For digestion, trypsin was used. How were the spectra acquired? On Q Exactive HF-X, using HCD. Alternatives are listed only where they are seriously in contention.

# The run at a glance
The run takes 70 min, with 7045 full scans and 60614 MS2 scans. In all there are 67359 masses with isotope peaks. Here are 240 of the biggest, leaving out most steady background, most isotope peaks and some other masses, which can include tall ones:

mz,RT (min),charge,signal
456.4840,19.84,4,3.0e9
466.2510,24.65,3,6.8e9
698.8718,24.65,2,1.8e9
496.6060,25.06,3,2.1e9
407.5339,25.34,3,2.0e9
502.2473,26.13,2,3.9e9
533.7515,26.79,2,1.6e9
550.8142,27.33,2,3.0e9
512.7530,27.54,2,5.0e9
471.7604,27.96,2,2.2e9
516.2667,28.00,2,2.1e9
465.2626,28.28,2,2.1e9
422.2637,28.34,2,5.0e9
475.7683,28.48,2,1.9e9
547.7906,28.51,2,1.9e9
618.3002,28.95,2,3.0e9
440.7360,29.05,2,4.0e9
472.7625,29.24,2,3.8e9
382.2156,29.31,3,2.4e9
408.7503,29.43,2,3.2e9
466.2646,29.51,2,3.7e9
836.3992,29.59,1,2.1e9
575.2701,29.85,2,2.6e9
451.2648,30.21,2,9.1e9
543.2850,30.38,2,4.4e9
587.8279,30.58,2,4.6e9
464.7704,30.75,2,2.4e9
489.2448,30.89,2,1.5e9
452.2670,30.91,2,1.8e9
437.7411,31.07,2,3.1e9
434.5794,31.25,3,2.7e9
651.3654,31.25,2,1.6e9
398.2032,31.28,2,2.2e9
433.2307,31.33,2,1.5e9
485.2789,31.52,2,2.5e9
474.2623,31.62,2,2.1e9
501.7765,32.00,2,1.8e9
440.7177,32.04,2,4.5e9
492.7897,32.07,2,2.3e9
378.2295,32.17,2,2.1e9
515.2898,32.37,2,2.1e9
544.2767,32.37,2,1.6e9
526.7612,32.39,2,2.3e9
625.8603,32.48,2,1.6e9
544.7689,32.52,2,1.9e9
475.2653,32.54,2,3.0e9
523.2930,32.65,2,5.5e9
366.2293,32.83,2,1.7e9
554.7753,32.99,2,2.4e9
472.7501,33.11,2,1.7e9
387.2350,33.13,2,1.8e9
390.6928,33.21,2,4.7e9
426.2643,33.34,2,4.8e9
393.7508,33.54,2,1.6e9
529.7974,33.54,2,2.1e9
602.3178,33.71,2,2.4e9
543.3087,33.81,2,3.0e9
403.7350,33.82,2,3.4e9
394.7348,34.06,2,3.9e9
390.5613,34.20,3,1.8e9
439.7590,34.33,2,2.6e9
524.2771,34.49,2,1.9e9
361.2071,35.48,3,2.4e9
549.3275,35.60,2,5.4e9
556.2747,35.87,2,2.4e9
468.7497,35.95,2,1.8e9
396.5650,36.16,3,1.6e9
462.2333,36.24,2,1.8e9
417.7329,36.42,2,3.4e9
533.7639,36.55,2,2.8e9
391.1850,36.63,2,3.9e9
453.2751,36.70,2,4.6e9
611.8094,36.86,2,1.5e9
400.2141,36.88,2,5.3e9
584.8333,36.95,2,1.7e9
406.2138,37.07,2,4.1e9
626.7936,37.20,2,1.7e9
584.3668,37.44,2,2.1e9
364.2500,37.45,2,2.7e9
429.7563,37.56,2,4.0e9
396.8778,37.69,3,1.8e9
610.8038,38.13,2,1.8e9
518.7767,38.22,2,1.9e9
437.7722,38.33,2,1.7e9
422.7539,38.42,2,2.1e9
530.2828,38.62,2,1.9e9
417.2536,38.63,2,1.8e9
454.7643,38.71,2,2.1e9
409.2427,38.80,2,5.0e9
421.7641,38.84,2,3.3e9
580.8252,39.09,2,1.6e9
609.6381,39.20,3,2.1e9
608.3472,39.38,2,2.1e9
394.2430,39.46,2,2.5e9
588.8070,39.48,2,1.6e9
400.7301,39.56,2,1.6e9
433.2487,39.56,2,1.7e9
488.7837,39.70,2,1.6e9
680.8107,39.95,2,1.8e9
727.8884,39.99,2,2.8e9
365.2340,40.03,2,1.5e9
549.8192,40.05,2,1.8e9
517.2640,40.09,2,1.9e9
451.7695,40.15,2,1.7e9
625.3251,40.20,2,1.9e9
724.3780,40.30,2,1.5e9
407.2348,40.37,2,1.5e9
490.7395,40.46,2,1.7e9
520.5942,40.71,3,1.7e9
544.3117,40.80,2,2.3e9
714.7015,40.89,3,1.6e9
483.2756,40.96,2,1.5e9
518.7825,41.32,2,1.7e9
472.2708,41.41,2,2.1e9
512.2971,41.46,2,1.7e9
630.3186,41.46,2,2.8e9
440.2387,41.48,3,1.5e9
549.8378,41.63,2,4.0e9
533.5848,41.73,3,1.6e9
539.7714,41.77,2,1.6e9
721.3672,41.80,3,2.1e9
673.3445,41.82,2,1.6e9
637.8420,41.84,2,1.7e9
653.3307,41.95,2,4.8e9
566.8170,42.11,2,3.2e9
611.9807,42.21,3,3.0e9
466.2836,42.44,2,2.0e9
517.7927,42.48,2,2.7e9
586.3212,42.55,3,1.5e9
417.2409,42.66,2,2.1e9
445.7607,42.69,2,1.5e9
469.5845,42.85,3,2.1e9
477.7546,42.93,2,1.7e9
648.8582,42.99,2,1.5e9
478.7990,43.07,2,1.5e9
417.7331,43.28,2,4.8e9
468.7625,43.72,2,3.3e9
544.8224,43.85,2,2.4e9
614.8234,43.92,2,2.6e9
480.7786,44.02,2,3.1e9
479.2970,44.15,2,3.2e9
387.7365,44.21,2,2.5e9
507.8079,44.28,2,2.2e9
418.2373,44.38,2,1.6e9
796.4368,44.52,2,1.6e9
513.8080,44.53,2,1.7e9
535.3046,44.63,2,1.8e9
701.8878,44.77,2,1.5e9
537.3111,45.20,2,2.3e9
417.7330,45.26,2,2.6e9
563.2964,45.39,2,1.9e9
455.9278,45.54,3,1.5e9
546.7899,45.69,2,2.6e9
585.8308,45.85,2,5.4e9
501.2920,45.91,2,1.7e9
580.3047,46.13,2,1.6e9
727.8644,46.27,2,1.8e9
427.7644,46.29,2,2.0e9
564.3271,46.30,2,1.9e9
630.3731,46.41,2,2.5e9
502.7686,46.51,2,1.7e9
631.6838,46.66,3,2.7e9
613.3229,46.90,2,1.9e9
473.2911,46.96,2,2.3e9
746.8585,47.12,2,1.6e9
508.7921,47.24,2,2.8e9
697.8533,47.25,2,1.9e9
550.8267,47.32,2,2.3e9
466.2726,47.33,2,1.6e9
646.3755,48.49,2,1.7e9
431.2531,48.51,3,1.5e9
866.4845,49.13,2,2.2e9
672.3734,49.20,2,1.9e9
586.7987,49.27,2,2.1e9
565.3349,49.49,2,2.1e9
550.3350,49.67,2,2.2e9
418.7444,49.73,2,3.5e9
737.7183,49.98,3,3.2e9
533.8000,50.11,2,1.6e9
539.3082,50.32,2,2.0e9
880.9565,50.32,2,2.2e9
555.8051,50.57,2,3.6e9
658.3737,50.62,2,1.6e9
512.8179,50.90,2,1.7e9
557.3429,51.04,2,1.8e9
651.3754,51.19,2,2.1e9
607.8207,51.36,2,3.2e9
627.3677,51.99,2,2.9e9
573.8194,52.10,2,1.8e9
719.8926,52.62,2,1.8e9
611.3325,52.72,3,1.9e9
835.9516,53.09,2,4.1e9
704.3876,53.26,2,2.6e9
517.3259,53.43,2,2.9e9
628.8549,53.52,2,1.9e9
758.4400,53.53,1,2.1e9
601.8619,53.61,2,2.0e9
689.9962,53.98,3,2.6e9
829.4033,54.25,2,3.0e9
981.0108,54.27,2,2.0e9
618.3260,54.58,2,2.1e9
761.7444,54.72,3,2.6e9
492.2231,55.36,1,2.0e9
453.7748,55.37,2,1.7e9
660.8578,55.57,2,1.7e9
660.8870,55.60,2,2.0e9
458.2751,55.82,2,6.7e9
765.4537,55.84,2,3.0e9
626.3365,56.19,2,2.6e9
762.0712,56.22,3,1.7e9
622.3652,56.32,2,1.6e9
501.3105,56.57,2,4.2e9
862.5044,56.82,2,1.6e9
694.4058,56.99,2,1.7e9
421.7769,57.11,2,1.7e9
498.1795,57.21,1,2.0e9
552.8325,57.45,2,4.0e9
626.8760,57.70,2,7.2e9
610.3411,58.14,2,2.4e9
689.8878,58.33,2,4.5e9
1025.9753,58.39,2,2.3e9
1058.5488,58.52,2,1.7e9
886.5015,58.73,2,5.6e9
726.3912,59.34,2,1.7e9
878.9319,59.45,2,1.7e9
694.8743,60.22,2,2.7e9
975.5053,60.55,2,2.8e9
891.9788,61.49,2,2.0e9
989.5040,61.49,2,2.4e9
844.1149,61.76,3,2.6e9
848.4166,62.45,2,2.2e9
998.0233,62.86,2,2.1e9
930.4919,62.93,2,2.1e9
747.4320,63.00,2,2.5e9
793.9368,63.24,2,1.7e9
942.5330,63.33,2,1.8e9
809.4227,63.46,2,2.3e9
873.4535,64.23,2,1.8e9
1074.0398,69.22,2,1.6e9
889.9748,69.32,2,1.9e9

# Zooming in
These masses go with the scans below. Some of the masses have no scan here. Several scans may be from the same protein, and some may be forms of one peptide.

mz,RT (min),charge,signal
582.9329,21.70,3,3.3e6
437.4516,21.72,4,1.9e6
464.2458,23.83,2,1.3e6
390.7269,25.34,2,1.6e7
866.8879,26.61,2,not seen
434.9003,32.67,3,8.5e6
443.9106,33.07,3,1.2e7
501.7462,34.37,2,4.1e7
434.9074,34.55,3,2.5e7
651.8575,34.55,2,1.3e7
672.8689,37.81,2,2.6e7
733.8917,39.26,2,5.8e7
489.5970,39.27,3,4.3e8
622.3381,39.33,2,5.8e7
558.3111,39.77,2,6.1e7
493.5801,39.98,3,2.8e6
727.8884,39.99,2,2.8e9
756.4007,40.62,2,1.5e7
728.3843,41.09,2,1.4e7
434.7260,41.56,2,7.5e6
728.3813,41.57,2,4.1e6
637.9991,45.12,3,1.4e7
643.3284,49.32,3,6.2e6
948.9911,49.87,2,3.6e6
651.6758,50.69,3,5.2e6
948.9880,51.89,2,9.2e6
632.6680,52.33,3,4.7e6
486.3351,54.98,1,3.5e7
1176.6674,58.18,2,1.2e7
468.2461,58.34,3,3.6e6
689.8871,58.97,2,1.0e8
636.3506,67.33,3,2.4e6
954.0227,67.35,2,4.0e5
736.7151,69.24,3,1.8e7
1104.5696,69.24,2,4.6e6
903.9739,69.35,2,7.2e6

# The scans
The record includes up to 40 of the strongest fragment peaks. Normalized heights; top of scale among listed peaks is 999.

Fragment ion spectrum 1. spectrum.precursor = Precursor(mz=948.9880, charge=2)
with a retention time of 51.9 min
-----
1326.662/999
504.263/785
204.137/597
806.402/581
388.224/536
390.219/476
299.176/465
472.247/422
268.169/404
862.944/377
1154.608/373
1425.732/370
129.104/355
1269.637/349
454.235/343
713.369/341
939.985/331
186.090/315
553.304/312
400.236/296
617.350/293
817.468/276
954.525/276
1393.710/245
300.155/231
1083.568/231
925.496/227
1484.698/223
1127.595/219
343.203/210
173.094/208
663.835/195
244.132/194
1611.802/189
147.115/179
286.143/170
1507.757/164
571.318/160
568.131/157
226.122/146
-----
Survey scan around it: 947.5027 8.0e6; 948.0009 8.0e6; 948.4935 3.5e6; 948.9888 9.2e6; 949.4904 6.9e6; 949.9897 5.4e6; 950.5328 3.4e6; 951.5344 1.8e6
Candidate: ATIGEVGN[+0.9840]AEHSLINWGK (0.99)
Protein: Large ribosomal subunit protein uL2 (rplB, A0A9Q3SXY1)
Fragment assignments: y1 at 147.115; y2 at 204.137; y3 at 390.219; y4 at 504.263; y5 at 617.350; y7 at 817.468; y8 at 954.525; y9 at 1083.568; y10 at 1154.608; y11 at 1269.637; y12 at 1326.662; y12^2+ at 663.835; y13 at 1425.732; y13^2+ at 713.369; y15 at 1611.802; y15^2+ at 806.402; y16^2+ at 862.944; b2 at 173.094; b4 at 343.203; b5 at 472.247; b6 at 571.318; b14 at 1393.710; b15 at 1507.757; y1-H2O at 129.104; b3-H2O at 268.169; b5-H2O at 454.235; b6-H2O at 553.304; prec-H2O^2+ at 939.985; GEV internal at 286.143

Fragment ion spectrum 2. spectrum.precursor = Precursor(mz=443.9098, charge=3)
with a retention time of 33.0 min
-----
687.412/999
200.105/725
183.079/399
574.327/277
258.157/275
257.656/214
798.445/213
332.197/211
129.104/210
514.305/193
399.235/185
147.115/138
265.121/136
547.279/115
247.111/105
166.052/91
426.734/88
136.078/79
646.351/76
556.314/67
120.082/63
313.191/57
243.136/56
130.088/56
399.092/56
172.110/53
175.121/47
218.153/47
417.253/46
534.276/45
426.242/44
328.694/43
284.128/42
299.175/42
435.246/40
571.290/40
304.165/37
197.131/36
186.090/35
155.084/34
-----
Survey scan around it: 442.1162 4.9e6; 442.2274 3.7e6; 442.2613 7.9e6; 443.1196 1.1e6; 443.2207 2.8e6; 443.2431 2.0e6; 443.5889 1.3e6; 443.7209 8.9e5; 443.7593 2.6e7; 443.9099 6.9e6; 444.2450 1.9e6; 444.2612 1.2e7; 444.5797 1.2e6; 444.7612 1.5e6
Candidate: ANKQELVDS[+27.9949]VAK (0.40); or anything else (0.60)
Protein: DNA-binding protein HU (C122C_0588, A0A9Q3SYT1), if the peptide is right
Fragment assignments: y1 at 147.115; y2 at 218.153; y5 at 547.279; y6 at 646.351; b2 at 186.090; b5 at 571.290; y1-H2O at 129.104; y1-NH3 at 130.088

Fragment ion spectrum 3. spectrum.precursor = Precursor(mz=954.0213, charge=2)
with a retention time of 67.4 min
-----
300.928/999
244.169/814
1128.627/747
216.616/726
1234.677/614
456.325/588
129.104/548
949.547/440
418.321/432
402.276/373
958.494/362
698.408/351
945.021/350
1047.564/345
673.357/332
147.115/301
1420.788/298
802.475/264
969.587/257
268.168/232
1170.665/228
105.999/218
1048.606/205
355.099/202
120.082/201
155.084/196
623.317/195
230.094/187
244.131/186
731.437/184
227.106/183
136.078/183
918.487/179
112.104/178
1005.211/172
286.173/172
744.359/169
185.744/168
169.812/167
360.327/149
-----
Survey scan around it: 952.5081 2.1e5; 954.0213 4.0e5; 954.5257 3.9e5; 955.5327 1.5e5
Candidate: KDATASVDAVFASIEAALK (0.99)
Protein: DNA-binding protein HU (C122C_0588, A0A9Q3SYT1)
Fragment assignments: y1 at 147.115; y4 at 402.276; y7 at 731.437; y8 at 802.475; y9 at 949.547; y10 at 1048.606; y12 at 1234.677; y14 at 1420.788; b2 at 244.131; b7 at 673.357; b10 at 958.494; y1-H2O at 129.104; b2-NH3 at 227.106; b13-H2O^2+ at 623.317; prec-H2O^2+ at 945.021; F immonium at 120.082

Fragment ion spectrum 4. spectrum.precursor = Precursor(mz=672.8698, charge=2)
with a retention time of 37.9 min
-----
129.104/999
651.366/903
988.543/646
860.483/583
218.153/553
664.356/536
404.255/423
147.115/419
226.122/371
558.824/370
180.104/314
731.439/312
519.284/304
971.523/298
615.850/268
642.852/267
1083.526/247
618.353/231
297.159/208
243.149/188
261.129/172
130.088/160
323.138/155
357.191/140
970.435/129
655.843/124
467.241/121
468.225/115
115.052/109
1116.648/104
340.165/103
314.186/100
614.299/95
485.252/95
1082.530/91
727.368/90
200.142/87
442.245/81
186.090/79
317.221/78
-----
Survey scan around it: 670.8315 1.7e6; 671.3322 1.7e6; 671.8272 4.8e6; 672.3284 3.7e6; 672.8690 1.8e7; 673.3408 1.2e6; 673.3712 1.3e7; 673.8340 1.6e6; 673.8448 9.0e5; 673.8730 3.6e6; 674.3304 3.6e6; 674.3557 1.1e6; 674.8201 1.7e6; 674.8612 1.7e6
Candidate: [+43.0058]-ANKQELVDSVAK (0.90)
Protein: DNA-binding protein HU (C122C_0588, A0A9Q3SYT1)
Fragment assignments: y1 at 147.115; y2 at 218.153; y3 at 317.221; y4 at 404.255; y5 at 519.284; y6 at 618.353; y7 at 731.439; y8 at 860.483; y9 at 988.543; y10 at 1116.648; y10^2+ at 558.824; y11^2+ at 615.850; b1 at 115.052; b3 at 357.191; b4 at 485.252; b5 at 614.299; y1-H2O at 129.104; y1-NH3 at 130.088; y2-H2O at 200.142; y9-NH3 at 971.523; b3-NH3 at 340.165; b4-H2O at 467.241; b4-NH3 at 468.225; prec-NH3^2+ at 664.356; NK internal at 243.149

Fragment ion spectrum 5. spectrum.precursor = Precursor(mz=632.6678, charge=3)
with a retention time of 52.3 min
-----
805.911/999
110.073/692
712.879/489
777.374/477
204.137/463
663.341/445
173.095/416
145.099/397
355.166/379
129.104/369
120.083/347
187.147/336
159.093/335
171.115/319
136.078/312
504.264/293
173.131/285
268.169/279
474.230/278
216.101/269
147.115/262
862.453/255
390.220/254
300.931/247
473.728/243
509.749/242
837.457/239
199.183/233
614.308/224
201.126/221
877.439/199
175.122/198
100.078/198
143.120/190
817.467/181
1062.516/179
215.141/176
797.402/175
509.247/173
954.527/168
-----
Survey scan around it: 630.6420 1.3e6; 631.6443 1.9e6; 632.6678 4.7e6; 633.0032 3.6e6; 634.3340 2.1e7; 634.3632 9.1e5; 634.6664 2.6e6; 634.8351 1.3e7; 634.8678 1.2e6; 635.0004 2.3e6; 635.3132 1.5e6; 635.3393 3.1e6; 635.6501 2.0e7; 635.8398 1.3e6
Compared with scan 1, this peptide measures about 0.98 Da lighter. Shared peaks include scan 1's b2, y1, y2, y3, y4, y7 and y8. Shifted by that mass, divided by the ion's charge: that scan's y12^2+ to 663.341, y13^2+ to 712.879, y15^2+ to 805.911, y16^2+ to 862.453.
Candidate: ATIGEVGNAEHSLINWGK (0.99)
Protein: Large ribosomal subunit protein uL2 (rplB, A0A9Q3SXY1)
Fragment assignments: y1 at 147.115; y2 at 204.137; y3 at 390.220; y4 at 504.264; y7 at 817.467; y8 at 954.527; y12^2+ at 663.341; y13^2+ at 712.879; y15^2+ at 805.911; y16^2+ at 862.453; b2 at 173.095; y1-H2O at 129.104; y15-NH3^2+ at 797.402; b3-H2O at 268.169; a2 at 145.099; IG-CO internal at 143.120; IG internal at 171.115; SL-CO internal at 173.131; TI-CO internal at 187.147; SL internal at 201.126; TI internal at 215.141; H immonium at 110.073; W immonium at 159.093

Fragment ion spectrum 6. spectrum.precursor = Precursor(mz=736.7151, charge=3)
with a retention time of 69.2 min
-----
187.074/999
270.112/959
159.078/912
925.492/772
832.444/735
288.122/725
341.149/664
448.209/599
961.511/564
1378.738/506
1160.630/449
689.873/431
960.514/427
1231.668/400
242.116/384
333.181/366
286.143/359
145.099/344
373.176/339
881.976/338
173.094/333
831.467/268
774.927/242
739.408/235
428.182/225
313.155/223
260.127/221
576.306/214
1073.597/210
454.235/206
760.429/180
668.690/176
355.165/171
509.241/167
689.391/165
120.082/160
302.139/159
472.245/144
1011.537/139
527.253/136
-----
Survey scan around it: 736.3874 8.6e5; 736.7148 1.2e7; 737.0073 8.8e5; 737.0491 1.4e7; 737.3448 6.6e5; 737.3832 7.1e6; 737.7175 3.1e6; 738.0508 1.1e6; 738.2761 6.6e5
Candidate: DATASVDAVFASIEAALKN[+0.9840]GEK (0.98)
Protein: DNA-binding protein HU (C122C_0588, A0A9Q3SYT1)
Fragment assignments: y3 at 333.181; y4 at 448.209; y5 at 576.306; y6 at 689.391; y7 at 760.429; y8 at 831.467; y9 at 960.514; y10 at 1073.597; y11 at 1160.630; y12 at 1231.668; y13 at 1378.738; y13^2+ at 689.873; y14^2+ at 739.408; y15^2+ at 774.927; y16^2+ at 832.444; y17^2+ at 881.976; y18^2+ at 925.492; y20^2+ at 1011.537; b2 at 187.074; b3 at 288.122; y9-NH3^2+ at 472.245; b3-H2O at 270.112; b4-H2O at 341.149; b5-H2O at 428.182; b6-H2O at 527.253; a2 at 159.078; a3 at 260.127; AT-CO internal at 145.099; AT internal at 173.094; VDA internal at 286.143; SVD internal at 302.139; ASVD internal at 373.176; F immonium at 120.082

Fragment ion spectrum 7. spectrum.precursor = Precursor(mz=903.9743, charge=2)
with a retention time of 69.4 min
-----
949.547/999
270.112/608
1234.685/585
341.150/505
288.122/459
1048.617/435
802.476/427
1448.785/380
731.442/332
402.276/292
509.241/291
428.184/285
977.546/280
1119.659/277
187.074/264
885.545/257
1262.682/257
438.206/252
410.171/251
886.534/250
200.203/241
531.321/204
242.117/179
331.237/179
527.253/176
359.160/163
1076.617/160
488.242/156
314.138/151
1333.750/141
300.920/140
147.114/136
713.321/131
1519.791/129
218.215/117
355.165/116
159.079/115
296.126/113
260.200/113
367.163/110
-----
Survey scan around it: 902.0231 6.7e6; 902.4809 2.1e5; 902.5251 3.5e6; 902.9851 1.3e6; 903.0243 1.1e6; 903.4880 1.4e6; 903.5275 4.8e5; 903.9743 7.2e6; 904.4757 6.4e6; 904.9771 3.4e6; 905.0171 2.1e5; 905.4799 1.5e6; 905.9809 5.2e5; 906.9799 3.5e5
Compared with scan 3, this peptide measures about 100.09 Da lighter. The peaks in common include that scan's y1, y4, y7, y8, y9, y10 and y12.
Candidate: DATAS[+27.9949]VDAVFASIEAALK (0.80); or anything else (0.20)
Protein: DNA-binding protein HU (C122C_0588, A0A9Q3SYT1), if the peptide is right
Fragment assignments: y1 at 147.114; y2 at 260.200; y3 at 331.237; y4 at 402.276; y5 at 531.321; y7 at 731.442; y8 at 802.476; y9 at 949.547; y10 at 1048.617; y11 at 1119.659; y12 at 1234.685; y13 at 1333.750; y14 at 1448.785; b2 at 187.074; b3 at 288.122; b4 at 359.160; b3-H2O at 270.112; b4-H2O at 341.150; a2 at 159.079

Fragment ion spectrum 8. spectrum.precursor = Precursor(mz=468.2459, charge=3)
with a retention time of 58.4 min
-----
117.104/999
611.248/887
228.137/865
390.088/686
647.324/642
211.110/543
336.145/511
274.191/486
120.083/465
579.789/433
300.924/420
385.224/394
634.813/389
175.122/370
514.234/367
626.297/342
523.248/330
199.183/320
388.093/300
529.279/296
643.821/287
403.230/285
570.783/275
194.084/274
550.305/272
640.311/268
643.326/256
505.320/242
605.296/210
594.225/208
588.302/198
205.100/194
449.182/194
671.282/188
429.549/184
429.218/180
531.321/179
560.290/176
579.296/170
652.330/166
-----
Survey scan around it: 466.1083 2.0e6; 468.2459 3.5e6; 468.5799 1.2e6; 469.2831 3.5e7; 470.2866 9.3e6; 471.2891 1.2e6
Candidate: no reliable match

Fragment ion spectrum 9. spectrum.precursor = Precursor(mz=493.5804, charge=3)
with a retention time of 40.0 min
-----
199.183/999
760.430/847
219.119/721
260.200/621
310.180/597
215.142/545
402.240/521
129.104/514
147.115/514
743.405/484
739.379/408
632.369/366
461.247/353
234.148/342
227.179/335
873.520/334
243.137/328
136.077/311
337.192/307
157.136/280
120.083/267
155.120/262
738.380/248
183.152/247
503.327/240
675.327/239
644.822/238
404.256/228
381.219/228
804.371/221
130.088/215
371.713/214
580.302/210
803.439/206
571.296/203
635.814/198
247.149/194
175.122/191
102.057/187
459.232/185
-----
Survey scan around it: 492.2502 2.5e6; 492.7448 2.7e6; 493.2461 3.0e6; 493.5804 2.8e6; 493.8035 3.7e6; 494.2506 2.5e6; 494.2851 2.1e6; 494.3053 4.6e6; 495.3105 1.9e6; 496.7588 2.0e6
Candidate: NPQTGAEIEIPASK with an aluminium ion in place of three protons (+23.958 Da) (unlocalised) (0.40); or anything else (0.60)
Protein: DNA-binding protein HU (C122C_0588, A0A9Q3SYT1), if the peptide is right
Fragment assignments: y1 at 147.115; y2 at 234.148; y4 at 402.240; y1-NH3 at 130.088; E immonium at 102.057

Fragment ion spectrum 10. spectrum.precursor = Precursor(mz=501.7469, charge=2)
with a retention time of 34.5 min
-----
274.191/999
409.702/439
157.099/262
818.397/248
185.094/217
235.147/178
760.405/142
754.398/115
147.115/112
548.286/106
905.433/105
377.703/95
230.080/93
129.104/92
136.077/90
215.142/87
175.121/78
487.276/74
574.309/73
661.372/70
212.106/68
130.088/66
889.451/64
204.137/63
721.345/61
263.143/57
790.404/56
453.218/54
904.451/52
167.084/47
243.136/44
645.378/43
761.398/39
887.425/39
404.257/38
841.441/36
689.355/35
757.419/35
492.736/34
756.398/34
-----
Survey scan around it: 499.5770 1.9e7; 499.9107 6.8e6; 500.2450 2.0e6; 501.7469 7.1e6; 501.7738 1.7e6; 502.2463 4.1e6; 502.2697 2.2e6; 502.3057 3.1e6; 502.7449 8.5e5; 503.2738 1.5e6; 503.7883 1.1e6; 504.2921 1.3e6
Candidate: PSPM[+15.9949]SPWGK (0.99)
Protein: Large ribosomal subunit protein uL2 (rplB, A0A9Q3SXY1)
Fragment assignments: y1 at 147.115; y2 at 204.137; y4 at 487.276; y5 at 574.309; y6 at 721.345; y7 at 818.397; y7^2+ at 409.702; y8 at 905.433; y8^2+ at 453.218; b2 at 185.094; y1-H2O at 129.104; y1-NH3 at 130.088; y7-CH4SO at 754.398; y7-CH4SO^2+ at 377.703; y8-H2O at 887.425; b2-H2O at 167.084; a2 at 157.099; prec-H2O^2+ at 492.736

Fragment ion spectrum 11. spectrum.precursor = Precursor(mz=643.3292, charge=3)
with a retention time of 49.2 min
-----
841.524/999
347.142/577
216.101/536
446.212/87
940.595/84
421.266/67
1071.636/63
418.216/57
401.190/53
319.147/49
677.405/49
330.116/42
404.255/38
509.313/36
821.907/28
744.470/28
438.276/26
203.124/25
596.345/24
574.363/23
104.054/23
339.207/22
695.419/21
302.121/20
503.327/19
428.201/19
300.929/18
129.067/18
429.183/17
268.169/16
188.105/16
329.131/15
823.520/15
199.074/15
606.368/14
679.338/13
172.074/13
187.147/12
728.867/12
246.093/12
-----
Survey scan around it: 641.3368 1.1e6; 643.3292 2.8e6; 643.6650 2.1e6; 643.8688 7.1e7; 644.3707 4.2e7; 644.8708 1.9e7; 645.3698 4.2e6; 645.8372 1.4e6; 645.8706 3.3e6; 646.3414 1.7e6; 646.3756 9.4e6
Candidate: no peptide assigned

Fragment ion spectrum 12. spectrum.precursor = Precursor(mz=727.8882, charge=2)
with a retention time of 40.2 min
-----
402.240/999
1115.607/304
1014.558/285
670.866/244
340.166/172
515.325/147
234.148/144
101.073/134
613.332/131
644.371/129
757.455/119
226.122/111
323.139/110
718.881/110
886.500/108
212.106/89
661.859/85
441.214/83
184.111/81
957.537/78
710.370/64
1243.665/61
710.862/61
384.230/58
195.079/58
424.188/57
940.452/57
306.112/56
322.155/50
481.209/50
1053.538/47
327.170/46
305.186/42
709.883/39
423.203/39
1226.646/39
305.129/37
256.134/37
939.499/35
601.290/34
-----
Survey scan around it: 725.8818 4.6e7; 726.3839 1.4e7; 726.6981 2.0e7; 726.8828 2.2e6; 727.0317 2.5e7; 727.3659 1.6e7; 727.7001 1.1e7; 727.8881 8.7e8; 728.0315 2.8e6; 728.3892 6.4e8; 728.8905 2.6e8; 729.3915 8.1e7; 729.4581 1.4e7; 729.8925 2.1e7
Candidate: NPQTGAEIEIPASK (0.99)
Protein: DNA-binding protein HU (C122C_0588, A0A9Q3SYT1)
Fragment assignments: y2 at 234.148; y3 at 305.186; y4 at 402.240; y5 at 515.325; y6 at 644.371; y7 at 757.455; y8 at 886.500; y9 at 957.537; y10 at 1014.558; y11 at 1115.607; y12 at 1243.665; y13^2+ at 670.866; b2 at 212.106; b3 at 340.166; b4 at 441.214; b9 at 940.452; b10 at 1053.538; y4-H2O at 384.230; y12-NH3 at 1226.646; y12-H2O^2+ at 613.332; y13-H2O^2+ at 661.859; b2-NH3 at 195.079; b3-H2O at 322.155; b3-NH3 at 323.139; b4-H2O at 423.203; b4-NH3 at 424.188; b5-NH3 at 481.209; a2 at 184.111; prec-H2O^2+ at 718.881; PQ internal at 226.122; PAS internal at 256.134; PQT internal at 327.170; Q immonium at 101.073

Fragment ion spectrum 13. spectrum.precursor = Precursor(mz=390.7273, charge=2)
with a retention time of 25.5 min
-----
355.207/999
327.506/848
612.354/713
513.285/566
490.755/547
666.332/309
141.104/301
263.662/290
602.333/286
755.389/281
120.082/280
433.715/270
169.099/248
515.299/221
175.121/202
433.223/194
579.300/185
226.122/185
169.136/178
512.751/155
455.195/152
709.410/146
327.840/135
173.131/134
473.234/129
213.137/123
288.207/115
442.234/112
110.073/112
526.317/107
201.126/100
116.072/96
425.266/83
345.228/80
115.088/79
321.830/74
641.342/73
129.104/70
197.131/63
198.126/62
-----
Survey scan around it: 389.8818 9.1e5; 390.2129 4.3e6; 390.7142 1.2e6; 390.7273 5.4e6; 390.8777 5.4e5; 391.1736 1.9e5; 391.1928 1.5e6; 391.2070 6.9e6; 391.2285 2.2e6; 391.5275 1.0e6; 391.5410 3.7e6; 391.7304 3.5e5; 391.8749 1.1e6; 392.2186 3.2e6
Candidate: APVGRPSP (0.95)
Protein: Large ribosomal subunit protein uL2 (rplB, A0A9Q3SXY1)
Fragment assignments: y1 at 116.072; y5 at 513.285; y6 at 612.354; y7 at 709.410; y7^2+ at 355.207; b2 at 169.099; a2 at 141.104

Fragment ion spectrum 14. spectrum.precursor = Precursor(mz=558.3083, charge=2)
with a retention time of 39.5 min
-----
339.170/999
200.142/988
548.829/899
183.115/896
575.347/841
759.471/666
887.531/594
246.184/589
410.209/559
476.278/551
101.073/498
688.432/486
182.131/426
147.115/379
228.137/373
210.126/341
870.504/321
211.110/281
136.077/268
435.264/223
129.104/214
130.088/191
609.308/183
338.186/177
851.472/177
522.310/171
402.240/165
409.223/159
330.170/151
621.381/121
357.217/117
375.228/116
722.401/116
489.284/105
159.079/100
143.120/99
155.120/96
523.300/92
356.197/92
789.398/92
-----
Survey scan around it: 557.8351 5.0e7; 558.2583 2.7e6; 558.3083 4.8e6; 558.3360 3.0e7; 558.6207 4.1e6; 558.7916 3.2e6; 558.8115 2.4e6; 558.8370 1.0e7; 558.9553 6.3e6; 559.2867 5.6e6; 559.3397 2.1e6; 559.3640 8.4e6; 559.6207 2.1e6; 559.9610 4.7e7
Candidate: TGAEIEIPASK (0.45); or LPESVTNEVK (0.10); or anything else (0.45)
Different peptides fit this precursor.
Protein: DNA-binding protein HU (C122C_0588, A0A9Q3SYT1), if the peptide is right
Fragment assignments, assuming the first: y1 at 147.115; y4 at 402.240; b2 at 159.079; y1-NH3 at 130.088

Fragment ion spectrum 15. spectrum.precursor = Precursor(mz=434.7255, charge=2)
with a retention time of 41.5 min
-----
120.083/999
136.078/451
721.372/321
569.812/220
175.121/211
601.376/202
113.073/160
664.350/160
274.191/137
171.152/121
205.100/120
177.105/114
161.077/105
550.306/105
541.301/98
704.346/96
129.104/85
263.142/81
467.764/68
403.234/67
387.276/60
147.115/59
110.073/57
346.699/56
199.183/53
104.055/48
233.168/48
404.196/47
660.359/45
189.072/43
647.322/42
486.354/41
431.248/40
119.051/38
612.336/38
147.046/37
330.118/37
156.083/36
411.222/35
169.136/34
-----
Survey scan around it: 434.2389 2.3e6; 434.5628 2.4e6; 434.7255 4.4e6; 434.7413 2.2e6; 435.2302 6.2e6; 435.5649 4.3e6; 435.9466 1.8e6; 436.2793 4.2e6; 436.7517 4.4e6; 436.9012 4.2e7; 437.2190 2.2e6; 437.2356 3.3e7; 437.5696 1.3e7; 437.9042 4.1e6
Candidate: FGNFEVR (0.99)
Protein: DNA-binding protein HU (C122C_0588, A0A9Q3SYT1)
Fragment assignments: y1 at 175.121; y2 at 274.191; y3 at 403.234; y4 at 550.306; y5 at 664.350; y6 at 721.372; b2 at 205.100; y5-NH3 at 647.322; y6-NH3 at 704.346; a2 at 177.105; F immonium at 120.083

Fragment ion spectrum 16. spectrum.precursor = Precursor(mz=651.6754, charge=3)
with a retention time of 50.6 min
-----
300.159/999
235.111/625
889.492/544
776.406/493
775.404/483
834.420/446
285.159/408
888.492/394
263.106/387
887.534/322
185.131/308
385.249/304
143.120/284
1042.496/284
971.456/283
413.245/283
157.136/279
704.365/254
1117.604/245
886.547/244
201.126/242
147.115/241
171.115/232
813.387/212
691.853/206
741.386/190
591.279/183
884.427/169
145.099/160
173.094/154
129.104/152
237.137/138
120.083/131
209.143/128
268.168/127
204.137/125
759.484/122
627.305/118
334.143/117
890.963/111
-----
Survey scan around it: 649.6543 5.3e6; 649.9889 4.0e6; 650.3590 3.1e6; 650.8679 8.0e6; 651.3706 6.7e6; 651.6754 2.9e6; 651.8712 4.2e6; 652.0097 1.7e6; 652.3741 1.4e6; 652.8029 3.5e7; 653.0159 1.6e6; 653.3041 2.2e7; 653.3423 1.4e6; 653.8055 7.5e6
Candidate: ATIGEVGNAEH[+57.0215]SLINWGK (0.30); or ATIGEVGNAE[+57.0215]HSLINWGK (0.05); or anything else (0.65)
Positional isomers that this scan does not fully resolve.
Protein: Large ribosomal subunit protein uL2 (rplB, A0A9Q3SXY1), if the peptide is right
Fragment assignments, assuming the first: y1 at 147.115; y2 at 204.137; y12^2+ at 691.853; y13^2+ at 741.386; y15^2+ at 834.420; y16^2+ at 890.963; b2 at 173.094; y1-H2O at 129.104; b3-H2O at 268.168; a2 at 145.099

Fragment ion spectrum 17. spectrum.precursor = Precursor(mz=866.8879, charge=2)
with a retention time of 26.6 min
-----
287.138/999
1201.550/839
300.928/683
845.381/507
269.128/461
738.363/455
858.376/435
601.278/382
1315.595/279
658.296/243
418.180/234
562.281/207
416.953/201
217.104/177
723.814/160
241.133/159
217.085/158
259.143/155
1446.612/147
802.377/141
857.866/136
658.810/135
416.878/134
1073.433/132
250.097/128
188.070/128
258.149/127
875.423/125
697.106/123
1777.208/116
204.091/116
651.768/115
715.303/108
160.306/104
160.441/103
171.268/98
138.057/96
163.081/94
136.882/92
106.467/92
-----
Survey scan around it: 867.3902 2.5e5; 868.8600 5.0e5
Candidate: [+43.0058]-GSVMNPNDHPHGGGEGK (0.35); or anything else (0.65)
Protein: Large ribosomal subunit protein uL2 (rplB, A0A9Q3SXY1), if the peptide is right
Fragment assignments: y8 at 738.363; y9 at 875.423; y12 at 1201.550; y12^2+ at 601.278; y13 at 1315.595; y13^2+ at 658.296; b2 at 188.070; b3 at 287.138; b4 at 418.180; y14-NH3^2+ at 715.303; b3-H2O at 269.128; a3 at 259.143; prec-NH3^2+ at 858.376

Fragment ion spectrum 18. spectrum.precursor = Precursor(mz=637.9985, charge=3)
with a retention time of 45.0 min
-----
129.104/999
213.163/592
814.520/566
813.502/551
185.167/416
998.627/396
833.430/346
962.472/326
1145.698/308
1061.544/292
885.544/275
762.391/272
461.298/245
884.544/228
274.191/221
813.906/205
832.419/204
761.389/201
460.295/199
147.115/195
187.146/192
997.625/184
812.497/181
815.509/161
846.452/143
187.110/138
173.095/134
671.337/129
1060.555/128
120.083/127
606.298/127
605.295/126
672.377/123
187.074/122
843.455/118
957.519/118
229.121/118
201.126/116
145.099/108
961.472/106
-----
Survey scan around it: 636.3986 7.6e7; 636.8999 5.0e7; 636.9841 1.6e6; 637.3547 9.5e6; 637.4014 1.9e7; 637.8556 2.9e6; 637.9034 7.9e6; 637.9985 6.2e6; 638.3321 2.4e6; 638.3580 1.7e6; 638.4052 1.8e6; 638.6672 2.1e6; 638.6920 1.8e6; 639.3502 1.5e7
Candidate: ATIGEVGNAEHSLINW[+15.9949]GK (0.30); or anything else (0.70)
Protein: Large ribosomal subunit protein uL2 (rplB, A0A9Q3SXY1), if the peptide is right
Fragment assignments: y1 at 147.115; y12^2+ at 671.337; y15^2+ at 813.906; b2 at 173.095; y2-NH3 at 187.110; a2 at 145.099

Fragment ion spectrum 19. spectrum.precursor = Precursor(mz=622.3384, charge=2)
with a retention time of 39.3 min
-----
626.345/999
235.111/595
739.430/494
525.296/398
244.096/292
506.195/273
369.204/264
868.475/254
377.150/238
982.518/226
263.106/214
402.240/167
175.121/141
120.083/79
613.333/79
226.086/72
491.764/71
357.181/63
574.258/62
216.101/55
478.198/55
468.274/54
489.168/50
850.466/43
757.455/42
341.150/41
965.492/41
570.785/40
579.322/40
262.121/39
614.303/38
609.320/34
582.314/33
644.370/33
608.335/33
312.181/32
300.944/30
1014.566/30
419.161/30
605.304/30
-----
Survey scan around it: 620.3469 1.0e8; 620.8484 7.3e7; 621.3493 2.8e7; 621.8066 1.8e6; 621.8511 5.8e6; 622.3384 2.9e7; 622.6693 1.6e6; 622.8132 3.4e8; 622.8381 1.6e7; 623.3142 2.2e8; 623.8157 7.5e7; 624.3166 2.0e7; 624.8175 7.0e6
Candidate: QTGAEIEIPASK (0.40); or anything else (0.60)
Protein: DNA-binding protein HU (C122C_0588, A0A9Q3SYT1), if the peptide is right
Fragment assignments: y4 at 402.240; y6 at 644.370; y7 at 757.455; y10 at 1014.566; y6-H2O at 626.345; y7-H2O at 739.430; y8-H2O at 868.475; b4-NH3 at 341.150; prec-H2O^2+ at 613.333

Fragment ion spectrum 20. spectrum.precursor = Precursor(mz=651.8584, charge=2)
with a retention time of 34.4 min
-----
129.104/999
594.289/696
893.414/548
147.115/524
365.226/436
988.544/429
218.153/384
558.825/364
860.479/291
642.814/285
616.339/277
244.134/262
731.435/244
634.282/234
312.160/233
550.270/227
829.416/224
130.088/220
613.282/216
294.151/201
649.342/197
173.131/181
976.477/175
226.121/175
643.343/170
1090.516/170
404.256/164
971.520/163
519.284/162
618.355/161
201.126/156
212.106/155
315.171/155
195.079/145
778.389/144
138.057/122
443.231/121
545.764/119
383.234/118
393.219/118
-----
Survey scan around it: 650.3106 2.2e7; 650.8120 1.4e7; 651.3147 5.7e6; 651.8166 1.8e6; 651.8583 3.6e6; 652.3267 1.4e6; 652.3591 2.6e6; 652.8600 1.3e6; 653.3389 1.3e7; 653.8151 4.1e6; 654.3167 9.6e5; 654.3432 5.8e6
Compared with scan 4, this peptide measures about 42.02 Da lighter. Recurring here: scan 4's y2, y4, y5, y6, y7, y8, y9 and y10^2+. Moved by the same mass: that scan's b3 to 315.171, b4 to 443.231.
Candidate: AN[+0.9840]KQELVDSVAK (0.99)
Protein: DNA-binding protein HU (C122C_0588, A0A9Q3SYT1)
Fragment assignments: y1 at 147.115; y2 at 218.153; y4 at 404.256; y5 at 519.284; y6 at 618.355; y7 at 731.435; y8 at 860.479; y9 at 988.544; y10^2+ at 558.825; y11^2+ at 616.339; b3 at 315.171; b4 at 443.231; y1-H2O at 129.104; y1-NH3 at 130.088; y2-NH3 at 201.126; y9-NH3 at 971.520; prec-NH3^2+ at 643.343

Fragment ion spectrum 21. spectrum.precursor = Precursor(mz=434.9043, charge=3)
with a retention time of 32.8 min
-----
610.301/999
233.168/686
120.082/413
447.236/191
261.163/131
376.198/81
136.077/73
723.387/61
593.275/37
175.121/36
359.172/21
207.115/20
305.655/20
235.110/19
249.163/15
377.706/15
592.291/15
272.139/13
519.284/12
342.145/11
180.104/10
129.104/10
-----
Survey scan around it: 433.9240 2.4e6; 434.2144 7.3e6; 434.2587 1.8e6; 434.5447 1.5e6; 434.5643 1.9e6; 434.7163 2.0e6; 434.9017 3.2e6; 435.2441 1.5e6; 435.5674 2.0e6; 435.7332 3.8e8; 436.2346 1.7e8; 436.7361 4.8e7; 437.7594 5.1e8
Candidate: AN[+0.9840]KQELVDSVAK (0.35); or anything else (0.65)
Protein: DNA-binding protein HU (C122C_0588, A0A9Q3SYT1), if the peptide is right
Fragment assignments: y5 at 519.284

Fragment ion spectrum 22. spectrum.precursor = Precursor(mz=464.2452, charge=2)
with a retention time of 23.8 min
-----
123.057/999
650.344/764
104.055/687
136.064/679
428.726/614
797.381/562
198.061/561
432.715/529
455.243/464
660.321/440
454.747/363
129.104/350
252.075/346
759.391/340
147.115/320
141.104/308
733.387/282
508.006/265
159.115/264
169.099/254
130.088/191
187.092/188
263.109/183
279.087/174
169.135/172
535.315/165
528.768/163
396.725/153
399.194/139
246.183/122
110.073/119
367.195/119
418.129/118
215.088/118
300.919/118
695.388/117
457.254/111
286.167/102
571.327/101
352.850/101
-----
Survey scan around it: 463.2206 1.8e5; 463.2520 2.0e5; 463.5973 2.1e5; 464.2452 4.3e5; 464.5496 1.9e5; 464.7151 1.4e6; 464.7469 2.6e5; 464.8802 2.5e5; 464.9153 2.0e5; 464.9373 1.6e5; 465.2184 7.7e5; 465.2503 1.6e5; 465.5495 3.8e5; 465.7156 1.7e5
Against scan 13, this peptide measures about 147.04 Da heavier. The peaks in common include scan 13's b2. Shifted by that mass, divided by the ion's charge: scan 13's y1 to 263.109 (y2 here), y5 to 660.321 (y6 here), y6 to 759.391 (y7 here), y7^2+ to 428.726 (y8^2+ here).
Candidate: APVGRPSPM[+15.9949] (0.95)
Protein: Large ribosomal subunit protein uL2 (rplB, A0A9Q3SXY1)
Fragment assignments: y2 at 263.109; y6 at 660.321; y7 at 759.391; y8^2+ at 428.726; b2 at 169.099; y7-CH4SO at 695.388; y8-CH4SO^2+ at 396.725; a2 at 141.104; prec-H2O^2+ at 455.243; M immonium at 104.055

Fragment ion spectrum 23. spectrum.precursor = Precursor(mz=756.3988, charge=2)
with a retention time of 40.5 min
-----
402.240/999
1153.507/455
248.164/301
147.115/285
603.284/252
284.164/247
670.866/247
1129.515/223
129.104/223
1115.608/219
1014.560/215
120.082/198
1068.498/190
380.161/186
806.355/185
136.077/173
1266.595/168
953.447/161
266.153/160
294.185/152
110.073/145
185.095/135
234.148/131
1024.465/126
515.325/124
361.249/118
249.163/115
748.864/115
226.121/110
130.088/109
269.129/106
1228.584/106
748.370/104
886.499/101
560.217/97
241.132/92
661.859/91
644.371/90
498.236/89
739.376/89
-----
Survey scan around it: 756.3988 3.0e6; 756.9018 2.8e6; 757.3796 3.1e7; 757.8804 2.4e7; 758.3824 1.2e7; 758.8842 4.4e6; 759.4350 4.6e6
Against scan 12, this peptide measures about 57.02 Da heavier. Shared peaks include that scan's y2, y4, y5, y6, y8, y10, y11 and y13^2+. Moved by the same mass: that scan's b2 to 269.129, b4 to 498.236.
Candidate: [+57.0215]-NPQTGAEIEIPASK (0.85); or anything else (0.15)
Protein: DNA-binding protein HU (C122C_0588, A0A9Q3SYT1)
Fragment assignments: y1 at 147.115; y2 at 234.148; y4 at 402.240; y5 at 515.325; y6 at 644.371; y8 at 886.499; y10 at 1014.560; y11 at 1115.608; y13^2+ at 670.866; b2 at 269.129; b4 at 498.236; y1-H2O at 129.104; y1-NH3 at 130.088; y13-H2O^2+ at 661.859; b3-NH3 at 380.161; a2 at 241.132; PQ internal at 226.121

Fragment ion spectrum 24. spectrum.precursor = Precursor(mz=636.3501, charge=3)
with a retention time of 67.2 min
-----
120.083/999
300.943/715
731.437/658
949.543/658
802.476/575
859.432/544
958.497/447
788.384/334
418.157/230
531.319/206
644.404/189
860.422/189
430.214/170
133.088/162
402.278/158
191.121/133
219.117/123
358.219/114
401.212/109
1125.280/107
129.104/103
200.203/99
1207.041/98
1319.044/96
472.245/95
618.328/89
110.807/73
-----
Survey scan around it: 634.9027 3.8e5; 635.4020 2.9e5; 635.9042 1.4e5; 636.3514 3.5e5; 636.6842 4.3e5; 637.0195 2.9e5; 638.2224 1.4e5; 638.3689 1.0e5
Same neutral mass as scan 3, in a different charge state and at about the same time. Recurring here: that scan's b10, y4, y7, y8 and y9.
Candidate: KDATASVDAVFASIEAALK (0.90)
Protein: DNA-binding protein HU (C122C_0588, A0A9Q3SYT1)
Fragment assignments: y4 at 402.278; y5 at 531.319; y6 at 644.404; y7 at 731.437; y8 at 802.476; y9 at 949.543; b8 at 788.384; b9 at 859.432; b9^2+ at 430.214; b10 at 958.497; y1-H2O at 129.104; FA-CO internal at 191.121; FA internal at 219.117; F immonium at 120.083

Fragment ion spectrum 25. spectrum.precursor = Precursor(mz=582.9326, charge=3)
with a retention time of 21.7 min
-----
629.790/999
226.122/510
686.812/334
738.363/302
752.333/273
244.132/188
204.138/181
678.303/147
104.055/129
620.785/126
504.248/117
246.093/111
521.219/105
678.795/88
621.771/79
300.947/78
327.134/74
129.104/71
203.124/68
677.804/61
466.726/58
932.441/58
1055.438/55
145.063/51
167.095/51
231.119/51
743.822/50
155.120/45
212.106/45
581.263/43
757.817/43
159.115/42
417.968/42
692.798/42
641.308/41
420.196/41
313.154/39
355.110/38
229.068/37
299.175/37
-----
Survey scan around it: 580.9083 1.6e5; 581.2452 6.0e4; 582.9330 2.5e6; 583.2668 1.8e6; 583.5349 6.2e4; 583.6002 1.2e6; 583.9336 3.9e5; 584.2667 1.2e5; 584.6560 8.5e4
Candidate: GSVMNPNDH[+57.0215]PHGGGEGK (0.90)
Protein: Large ribosomal subunit protein uL2 (rplB, A0A9Q3SXY1)
Fragment assignments: y2 at 204.138; y3^2+ at 167.095; y6 at 504.248; y7 at 641.308; y8 at 738.363; y9 at 932.441; y9^2+ at 466.726; y11^2+ at 581.263; y12^2+ at 629.790; y13^2+ at 686.812; y14^2+ at 752.333; b2 at 145.063; b3 at 244.132; y1-H2O at 129.104; y12-H2O^2+ at 620.785; y13-H2O^2+ at 677.804; y13-NH3^2+ at 678.303; y14-NH3^2+ at 743.822; b3-H2O at 226.122; VM-CO internal at 203.124; NP internal at 212.106; VM internal at 231.119; MN internal at 246.093; PND internal at 327.134; PNDH[+57.0215] internal at 521.219; M immonium at 104.055

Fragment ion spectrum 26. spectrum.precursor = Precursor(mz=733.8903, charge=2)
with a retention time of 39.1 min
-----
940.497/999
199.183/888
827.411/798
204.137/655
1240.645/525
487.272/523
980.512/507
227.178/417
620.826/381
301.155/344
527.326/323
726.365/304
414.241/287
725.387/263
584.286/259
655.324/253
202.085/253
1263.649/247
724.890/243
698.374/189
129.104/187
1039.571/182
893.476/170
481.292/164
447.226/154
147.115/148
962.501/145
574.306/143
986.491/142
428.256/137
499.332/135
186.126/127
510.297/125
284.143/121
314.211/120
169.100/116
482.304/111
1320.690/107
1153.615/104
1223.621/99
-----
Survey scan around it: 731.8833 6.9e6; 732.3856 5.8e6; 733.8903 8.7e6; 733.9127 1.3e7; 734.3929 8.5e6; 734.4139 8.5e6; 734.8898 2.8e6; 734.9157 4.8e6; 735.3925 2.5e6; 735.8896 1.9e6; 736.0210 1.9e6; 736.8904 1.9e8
Against scan 10, this peptide measures about 464.29 Da heavier. Shared peaks include that scan's y1, y2, y4 and y5.
Candidate: APVGRPSPMSPWGK (0.99)
Protein: Large ribosomal subunit protein uL2 (rplB, A0A9Q3SXY1)
Fragment assignments: y1 at 147.115; y2 at 204.137; y4 at 487.272; y5 at 574.306; y9 at 986.491; y13^2+ at 698.374; b2 at 169.100; b5 at 481.292; b9 at 893.476; b10 at 980.512; b12 at 1263.649; y1-H2O at 129.104; y2-H2O at 186.126; b10-H2O at 962.501; prec-H2O^2+ at 724.890; prec-H2O^2+ 13C at 725.387
Looks chimeric with: LISNVITAAHNEGK (2+, m/z 733.91): b2 at 227.178; b3 at 314.211; b4 at 428.256; y4 at 447.226; b5 at 527.326; y5 at 584.286; y6 at 655.324; y7 at 726.365; y8 at 827.411; y9 at 940.497; y10 at 1039.571; y11 at 1153.615; y12 at 1240.645

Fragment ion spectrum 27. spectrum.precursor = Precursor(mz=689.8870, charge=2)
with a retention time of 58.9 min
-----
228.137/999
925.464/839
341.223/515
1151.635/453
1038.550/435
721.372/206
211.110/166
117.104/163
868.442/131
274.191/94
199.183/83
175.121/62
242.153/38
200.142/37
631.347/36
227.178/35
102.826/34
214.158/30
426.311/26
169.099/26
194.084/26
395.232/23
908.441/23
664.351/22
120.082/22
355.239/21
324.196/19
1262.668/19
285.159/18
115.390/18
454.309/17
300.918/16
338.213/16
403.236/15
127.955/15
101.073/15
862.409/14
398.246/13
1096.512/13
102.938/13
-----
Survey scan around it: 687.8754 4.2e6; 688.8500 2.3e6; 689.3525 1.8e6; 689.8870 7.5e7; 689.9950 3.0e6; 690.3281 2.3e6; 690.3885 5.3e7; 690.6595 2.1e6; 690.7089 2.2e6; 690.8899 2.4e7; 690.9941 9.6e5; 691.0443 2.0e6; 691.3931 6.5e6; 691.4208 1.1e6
Against scan 15, this peptide measures about 510.32 Da heavier. Shared peaks include that scan's y1, y2, y3, y5 and y6.
Candidate: VQLIGFGNFEVR (0.99)
Protein: DNA-binding protein HU (C122C_0588, A0A9Q3SYT1)
Fragment assignments: y1 at 175.121; y2 at 274.191; y3 at 403.236; y5 at 664.351; y6 at 721.372; y7 at 868.442; y8 at 925.464; y9 at 1038.550; y10 at 1151.635; b2 at 228.137; b3 at 341.223; b4 at 454.309; y8-NH3 at 908.441; y11-NH3 at 1262.668; y11-H2O^2+ at 631.347; b2-NH3 at 211.110; b3-NH3 at 324.196; a2 at 200.142; a4 at 426.311; LI-CO internal at 199.183; QL-CO internal at 214.158; LI internal at 227.178; QL internal at 242.153; QLI internal at 355.239; Q immonium at 101.073; F immonium at 120.082

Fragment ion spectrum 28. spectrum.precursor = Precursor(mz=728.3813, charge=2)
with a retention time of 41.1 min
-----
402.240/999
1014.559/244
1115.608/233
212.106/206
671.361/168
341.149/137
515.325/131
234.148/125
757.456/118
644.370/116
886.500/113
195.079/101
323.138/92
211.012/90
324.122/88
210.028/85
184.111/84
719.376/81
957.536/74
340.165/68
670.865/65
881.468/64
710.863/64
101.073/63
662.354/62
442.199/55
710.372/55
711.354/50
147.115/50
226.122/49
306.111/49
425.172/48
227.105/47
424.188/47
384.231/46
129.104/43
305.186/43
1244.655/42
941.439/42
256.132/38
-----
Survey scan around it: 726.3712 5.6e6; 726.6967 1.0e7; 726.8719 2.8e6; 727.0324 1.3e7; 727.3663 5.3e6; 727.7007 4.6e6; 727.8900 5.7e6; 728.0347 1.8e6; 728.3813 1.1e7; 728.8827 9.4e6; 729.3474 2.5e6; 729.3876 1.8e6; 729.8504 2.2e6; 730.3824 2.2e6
Against scan 12, the neutral mass is about 0.99 Da heavier. Recurring here: that scan's y4, y5, y6, y7, y8, y9, y10 and y11. Moved by the same mass, divided by the ion's charge: that scan's b3 to 341.149, b4 to 442.199, b9 to 941.439, y12 to 1244.655, y13^2+ to 671.361.
Candidate: NPQ[+0.9840]TGAEIEIPASK (0.99)
Protein: DNA-binding protein HU (C122C_0588, A0A9Q3SYT1)
Fragment assignments: y1 at 147.115; y2 at 234.148; y3 at 305.186; y4 at 402.240; y5 at 515.325; y6 at 644.370; y7 at 757.456; y8 at 886.500; y9 at 957.536; y10 at 1014.559; y11 at 1115.608; y12 at 1244.655; y13^2+ at 671.361; b2 at 212.106; b3 at 341.149; b4 at 442.199; b9 at 941.439; y1-H2O at 129.104; y4-H2O at 384.231; y13-H2O^2+ at 662.354; b2-NH3 at 195.079; b3-H2O at 323.138; b3-NH3 at 324.122; b4-H2O at 424.188; b4-NH3 at 425.172; a2 at 184.111; prec-H2O^2+ at 719.376; PQ[+0.9840] internal at 227.105; PAS internal at 256.132

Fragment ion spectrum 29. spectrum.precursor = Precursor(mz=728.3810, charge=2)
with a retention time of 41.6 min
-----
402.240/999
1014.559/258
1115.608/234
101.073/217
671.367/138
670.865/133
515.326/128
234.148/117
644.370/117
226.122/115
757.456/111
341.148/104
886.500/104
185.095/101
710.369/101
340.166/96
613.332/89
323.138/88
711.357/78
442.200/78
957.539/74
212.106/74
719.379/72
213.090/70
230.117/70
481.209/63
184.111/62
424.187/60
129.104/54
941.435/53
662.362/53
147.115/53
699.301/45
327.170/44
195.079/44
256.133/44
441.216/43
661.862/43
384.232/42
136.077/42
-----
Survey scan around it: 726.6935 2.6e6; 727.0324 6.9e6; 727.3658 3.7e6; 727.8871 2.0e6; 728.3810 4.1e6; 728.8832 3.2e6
The same precursor as scan 28. A modification may sit on another residue here, which would move the fragments between the two sites. Shared peaks include scan 28's y4, y5, y6, y7, y8, y9, y10 and y11.
Candidate: N[+0.9840]PQTGAEIEIPASK (0.98)
Protein: DNA-binding protein HU (C122C_0588, A0A9Q3SYT1)
Fragment assignments: y1 at 147.115; y2 at 234.148; y4 at 402.240; y5 at 515.326; y6 at 644.370; y7 at 757.456; y8 at 886.500; y9 at 957.539; y10 at 1014.559; y11 at 1115.608; y13^2+ at 670.865; b2 at 213.090; b3 at 341.148; b4 at 442.200; b7 at 699.301; b9 at 941.435; y1-H2O at 129.104; y4-H2O at 384.232; y12-H2O^2+ at 613.332; y13-H2O^2+ at 661.862; b2-H2O at 195.079; b3-H2O at 323.138; b4-H2O at 424.187; b5-H2O at 481.209; a2 at 185.095; prec-H2O^2+ at 719.379; QT-H2O internal at 212.106; PQ internal at 226.122; QT internal at 230.117; PAS internal at 256.133; PQT internal at 327.170; Q immonium at 101.073; y13-H2O^2+ 13C at 662.362; y13^2+ 13C at 671.367

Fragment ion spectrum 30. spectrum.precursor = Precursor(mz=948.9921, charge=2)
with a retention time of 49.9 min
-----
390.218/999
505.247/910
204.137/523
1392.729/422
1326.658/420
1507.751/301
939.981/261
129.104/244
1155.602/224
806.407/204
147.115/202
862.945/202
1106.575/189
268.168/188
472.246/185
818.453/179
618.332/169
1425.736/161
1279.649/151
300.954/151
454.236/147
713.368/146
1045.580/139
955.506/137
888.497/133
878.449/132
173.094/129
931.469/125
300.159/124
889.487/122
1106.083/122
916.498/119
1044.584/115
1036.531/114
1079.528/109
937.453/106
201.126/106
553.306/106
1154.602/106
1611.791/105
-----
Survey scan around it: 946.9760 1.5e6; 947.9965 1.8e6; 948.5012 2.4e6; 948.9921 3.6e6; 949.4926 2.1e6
Same precursor as scan 1, but 2 min earlier. A modification may sit on another residue here, which would move the fragments between the two sites. Recurring here: scan 1's y2, y3, y12, y13, y13^2+, y15, y15^2+ and y16^2+.
Candidate: ATIGEVGNAEHSLIN[+0.9840]WGK (0.99)
Protein: Large ribosomal subunit protein uL2 (rplB, A0A9Q3SXY1)
Fragment assignments: y1 at 147.115; y2 at 204.137; y3 at 390.218; y4 at 505.247; y5 at 618.332; y7 at 818.453; y8 at 955.506; y10 at 1155.602; y12 at 1326.658; y13 at 1425.736; y13^2+ at 713.368; y15 at 1611.791; y15^2+ at 806.407; y16^2+ at 862.945; b2 at 173.094; b5 at 472.246; b11 at 1079.528; b13 at 1279.649; b14 at 1392.729; b15 at 1507.751; y1-H2O at 129.104; b3-H2O at 268.168; b5-H2O at 454.236; b6-H2O at 553.306; prec-H2O^2+ at 939.981; SL internal at 201.126; IGE internal at 300.159

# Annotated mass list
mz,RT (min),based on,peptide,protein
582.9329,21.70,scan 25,GSVMNPNDH[+57.0215]PHGGGEGK,rplB
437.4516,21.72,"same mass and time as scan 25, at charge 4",GSVMNPNDH[+57.0215]PHGGGEGK,rplB
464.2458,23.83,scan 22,APVGRPSPM[+15.9949],rplB
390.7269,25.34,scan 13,APVGRPSP,rplB
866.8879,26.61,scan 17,[+43.0058]-GSVMNPNDHPHGGGEGK (only a guess),"rplB, if the peptide is right"
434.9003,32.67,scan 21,AN[+0.9840]KQELVDSVAK (only a guess),"DNA-binding protein HU (A0A9Q3SYT1), if the peptide is right"
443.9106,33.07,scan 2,ANKQELVDS[+27.9949]VAK (only a guess),"DNA-binding protein HU (A0A9Q3SYT1), if the peptide is right"
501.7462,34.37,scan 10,PSPM[+15.9949]SPWGK,rplB
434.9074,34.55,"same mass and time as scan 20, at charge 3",AN[+0.9840]KQELVDSVAK,DNA-binding protein HU (A0A9Q3SYT1)
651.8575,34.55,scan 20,AN[+0.9840]KQELVDSVAK,DNA-binding protein HU (A0A9Q3SYT1)
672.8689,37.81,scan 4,[+43.0058]-ANKQELVDSVAK,DNA-binding protein HU (A0A9Q3SYT1)
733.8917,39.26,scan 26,APVGRPSPMSPWGK,rplB
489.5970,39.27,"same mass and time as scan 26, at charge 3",APVGRPSPMSPWGK,rplB
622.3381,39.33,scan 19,QTGAEIEIPASK (only a guess),"DNA-binding protein HU (A0A9Q3SYT1), if the peptide is right"
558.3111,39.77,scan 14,TGAEIEIPASK (only a guess),"DNA-binding protein HU (A0A9Q3SYT1), if the peptide is right"
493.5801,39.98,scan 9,"NPQTGAEIEIPASK plus an aluminium ion in place of three protons (+23.958 Da), site not determined (only a guess)","DNA-binding protein HU (A0A9Q3SYT1), if the peptide is right"
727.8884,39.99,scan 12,NPQTGAEIEIPASK,DNA-binding protein HU (A0A9Q3SYT1)
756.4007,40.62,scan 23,[+57.0215]-NPQTGAEIEIPASK,DNA-binding protein HU (A0A9Q3SYT1)
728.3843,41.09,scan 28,NPQ[+0.9840]TGAEIEIPASK,DNA-binding protein HU (A0A9Q3SYT1)
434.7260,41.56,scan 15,FGNFEVR,DNA-binding protein HU (A0A9Q3SYT1)
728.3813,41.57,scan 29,N[+0.9840]PQTGAEIEIPASK,DNA-binding protein HU (A0A9Q3SYT1)
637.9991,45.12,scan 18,ATIGEVGNAEHSLINW[+15.9949]GK (only a guess),"rplB, if the peptide is right"
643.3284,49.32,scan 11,unknown,-
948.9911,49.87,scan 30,ATIGEVGNAEHSLIN[+0.9840]WGK,rplB
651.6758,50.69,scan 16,ATIGEVGNAEH[+57.0215]SLINWGK (only a guess),"rplB, if the peptide is right"
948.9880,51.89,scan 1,ATIGEVGN[+0.9840]AEHSLINWGK,rplB
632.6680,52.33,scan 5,ATIGEVGNAEHSLINWGK,rplB
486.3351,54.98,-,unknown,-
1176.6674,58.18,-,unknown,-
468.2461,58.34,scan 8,unknown,-
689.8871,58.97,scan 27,VQLIGFGNFEVR,DNA-binding protein HU (A0A9Q3SYT1)
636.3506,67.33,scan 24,KDATASVDAVFASIEAALK,DNA-binding protein HU (A0A9Q3SYT1)
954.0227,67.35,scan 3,KDATASVDAVFASIEAALK,DNA-binding protein HU (A0A9Q3SYT1)
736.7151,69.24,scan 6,DATASVDAVFASIEAALKN[+0.9840]GEK,DNA-binding protein HU (A0A9Q3SYT1)
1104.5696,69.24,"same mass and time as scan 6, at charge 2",DATASVDAVFASIEAALKN[+0.9840]GEK,DNA-binding protein HU (A0A9Q3SYT1)
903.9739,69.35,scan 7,DATAS[+27.9949]VDAVFASIEAALK (uncertain),"DNA-binding protein HU (A0A9Q3SYT1), if the peptide is right"

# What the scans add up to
- Scans 1, 5, 10, 13, 22, 25, 26 and 30: 6 peptides of Large ribosomal subunit protein uL2 (rplB, A0A9Q3SXY1). These scans cover residues 190-207 and 222-252 of its 277 residues. Scans 16, 17 and 18 may belong here too.
- Scans 3, 4, 6, 12, 15, 20, 23, 24, 27, 28 and 29: 6 peptides of DNA-binding protein HU (C122C_0588, A0A9Q3SYT1). These scans cover residues 2-13, 20-54 and 63-76 of its 91 residues. Scans 2, 7, 9, 14, 19 and 21 may belong here too.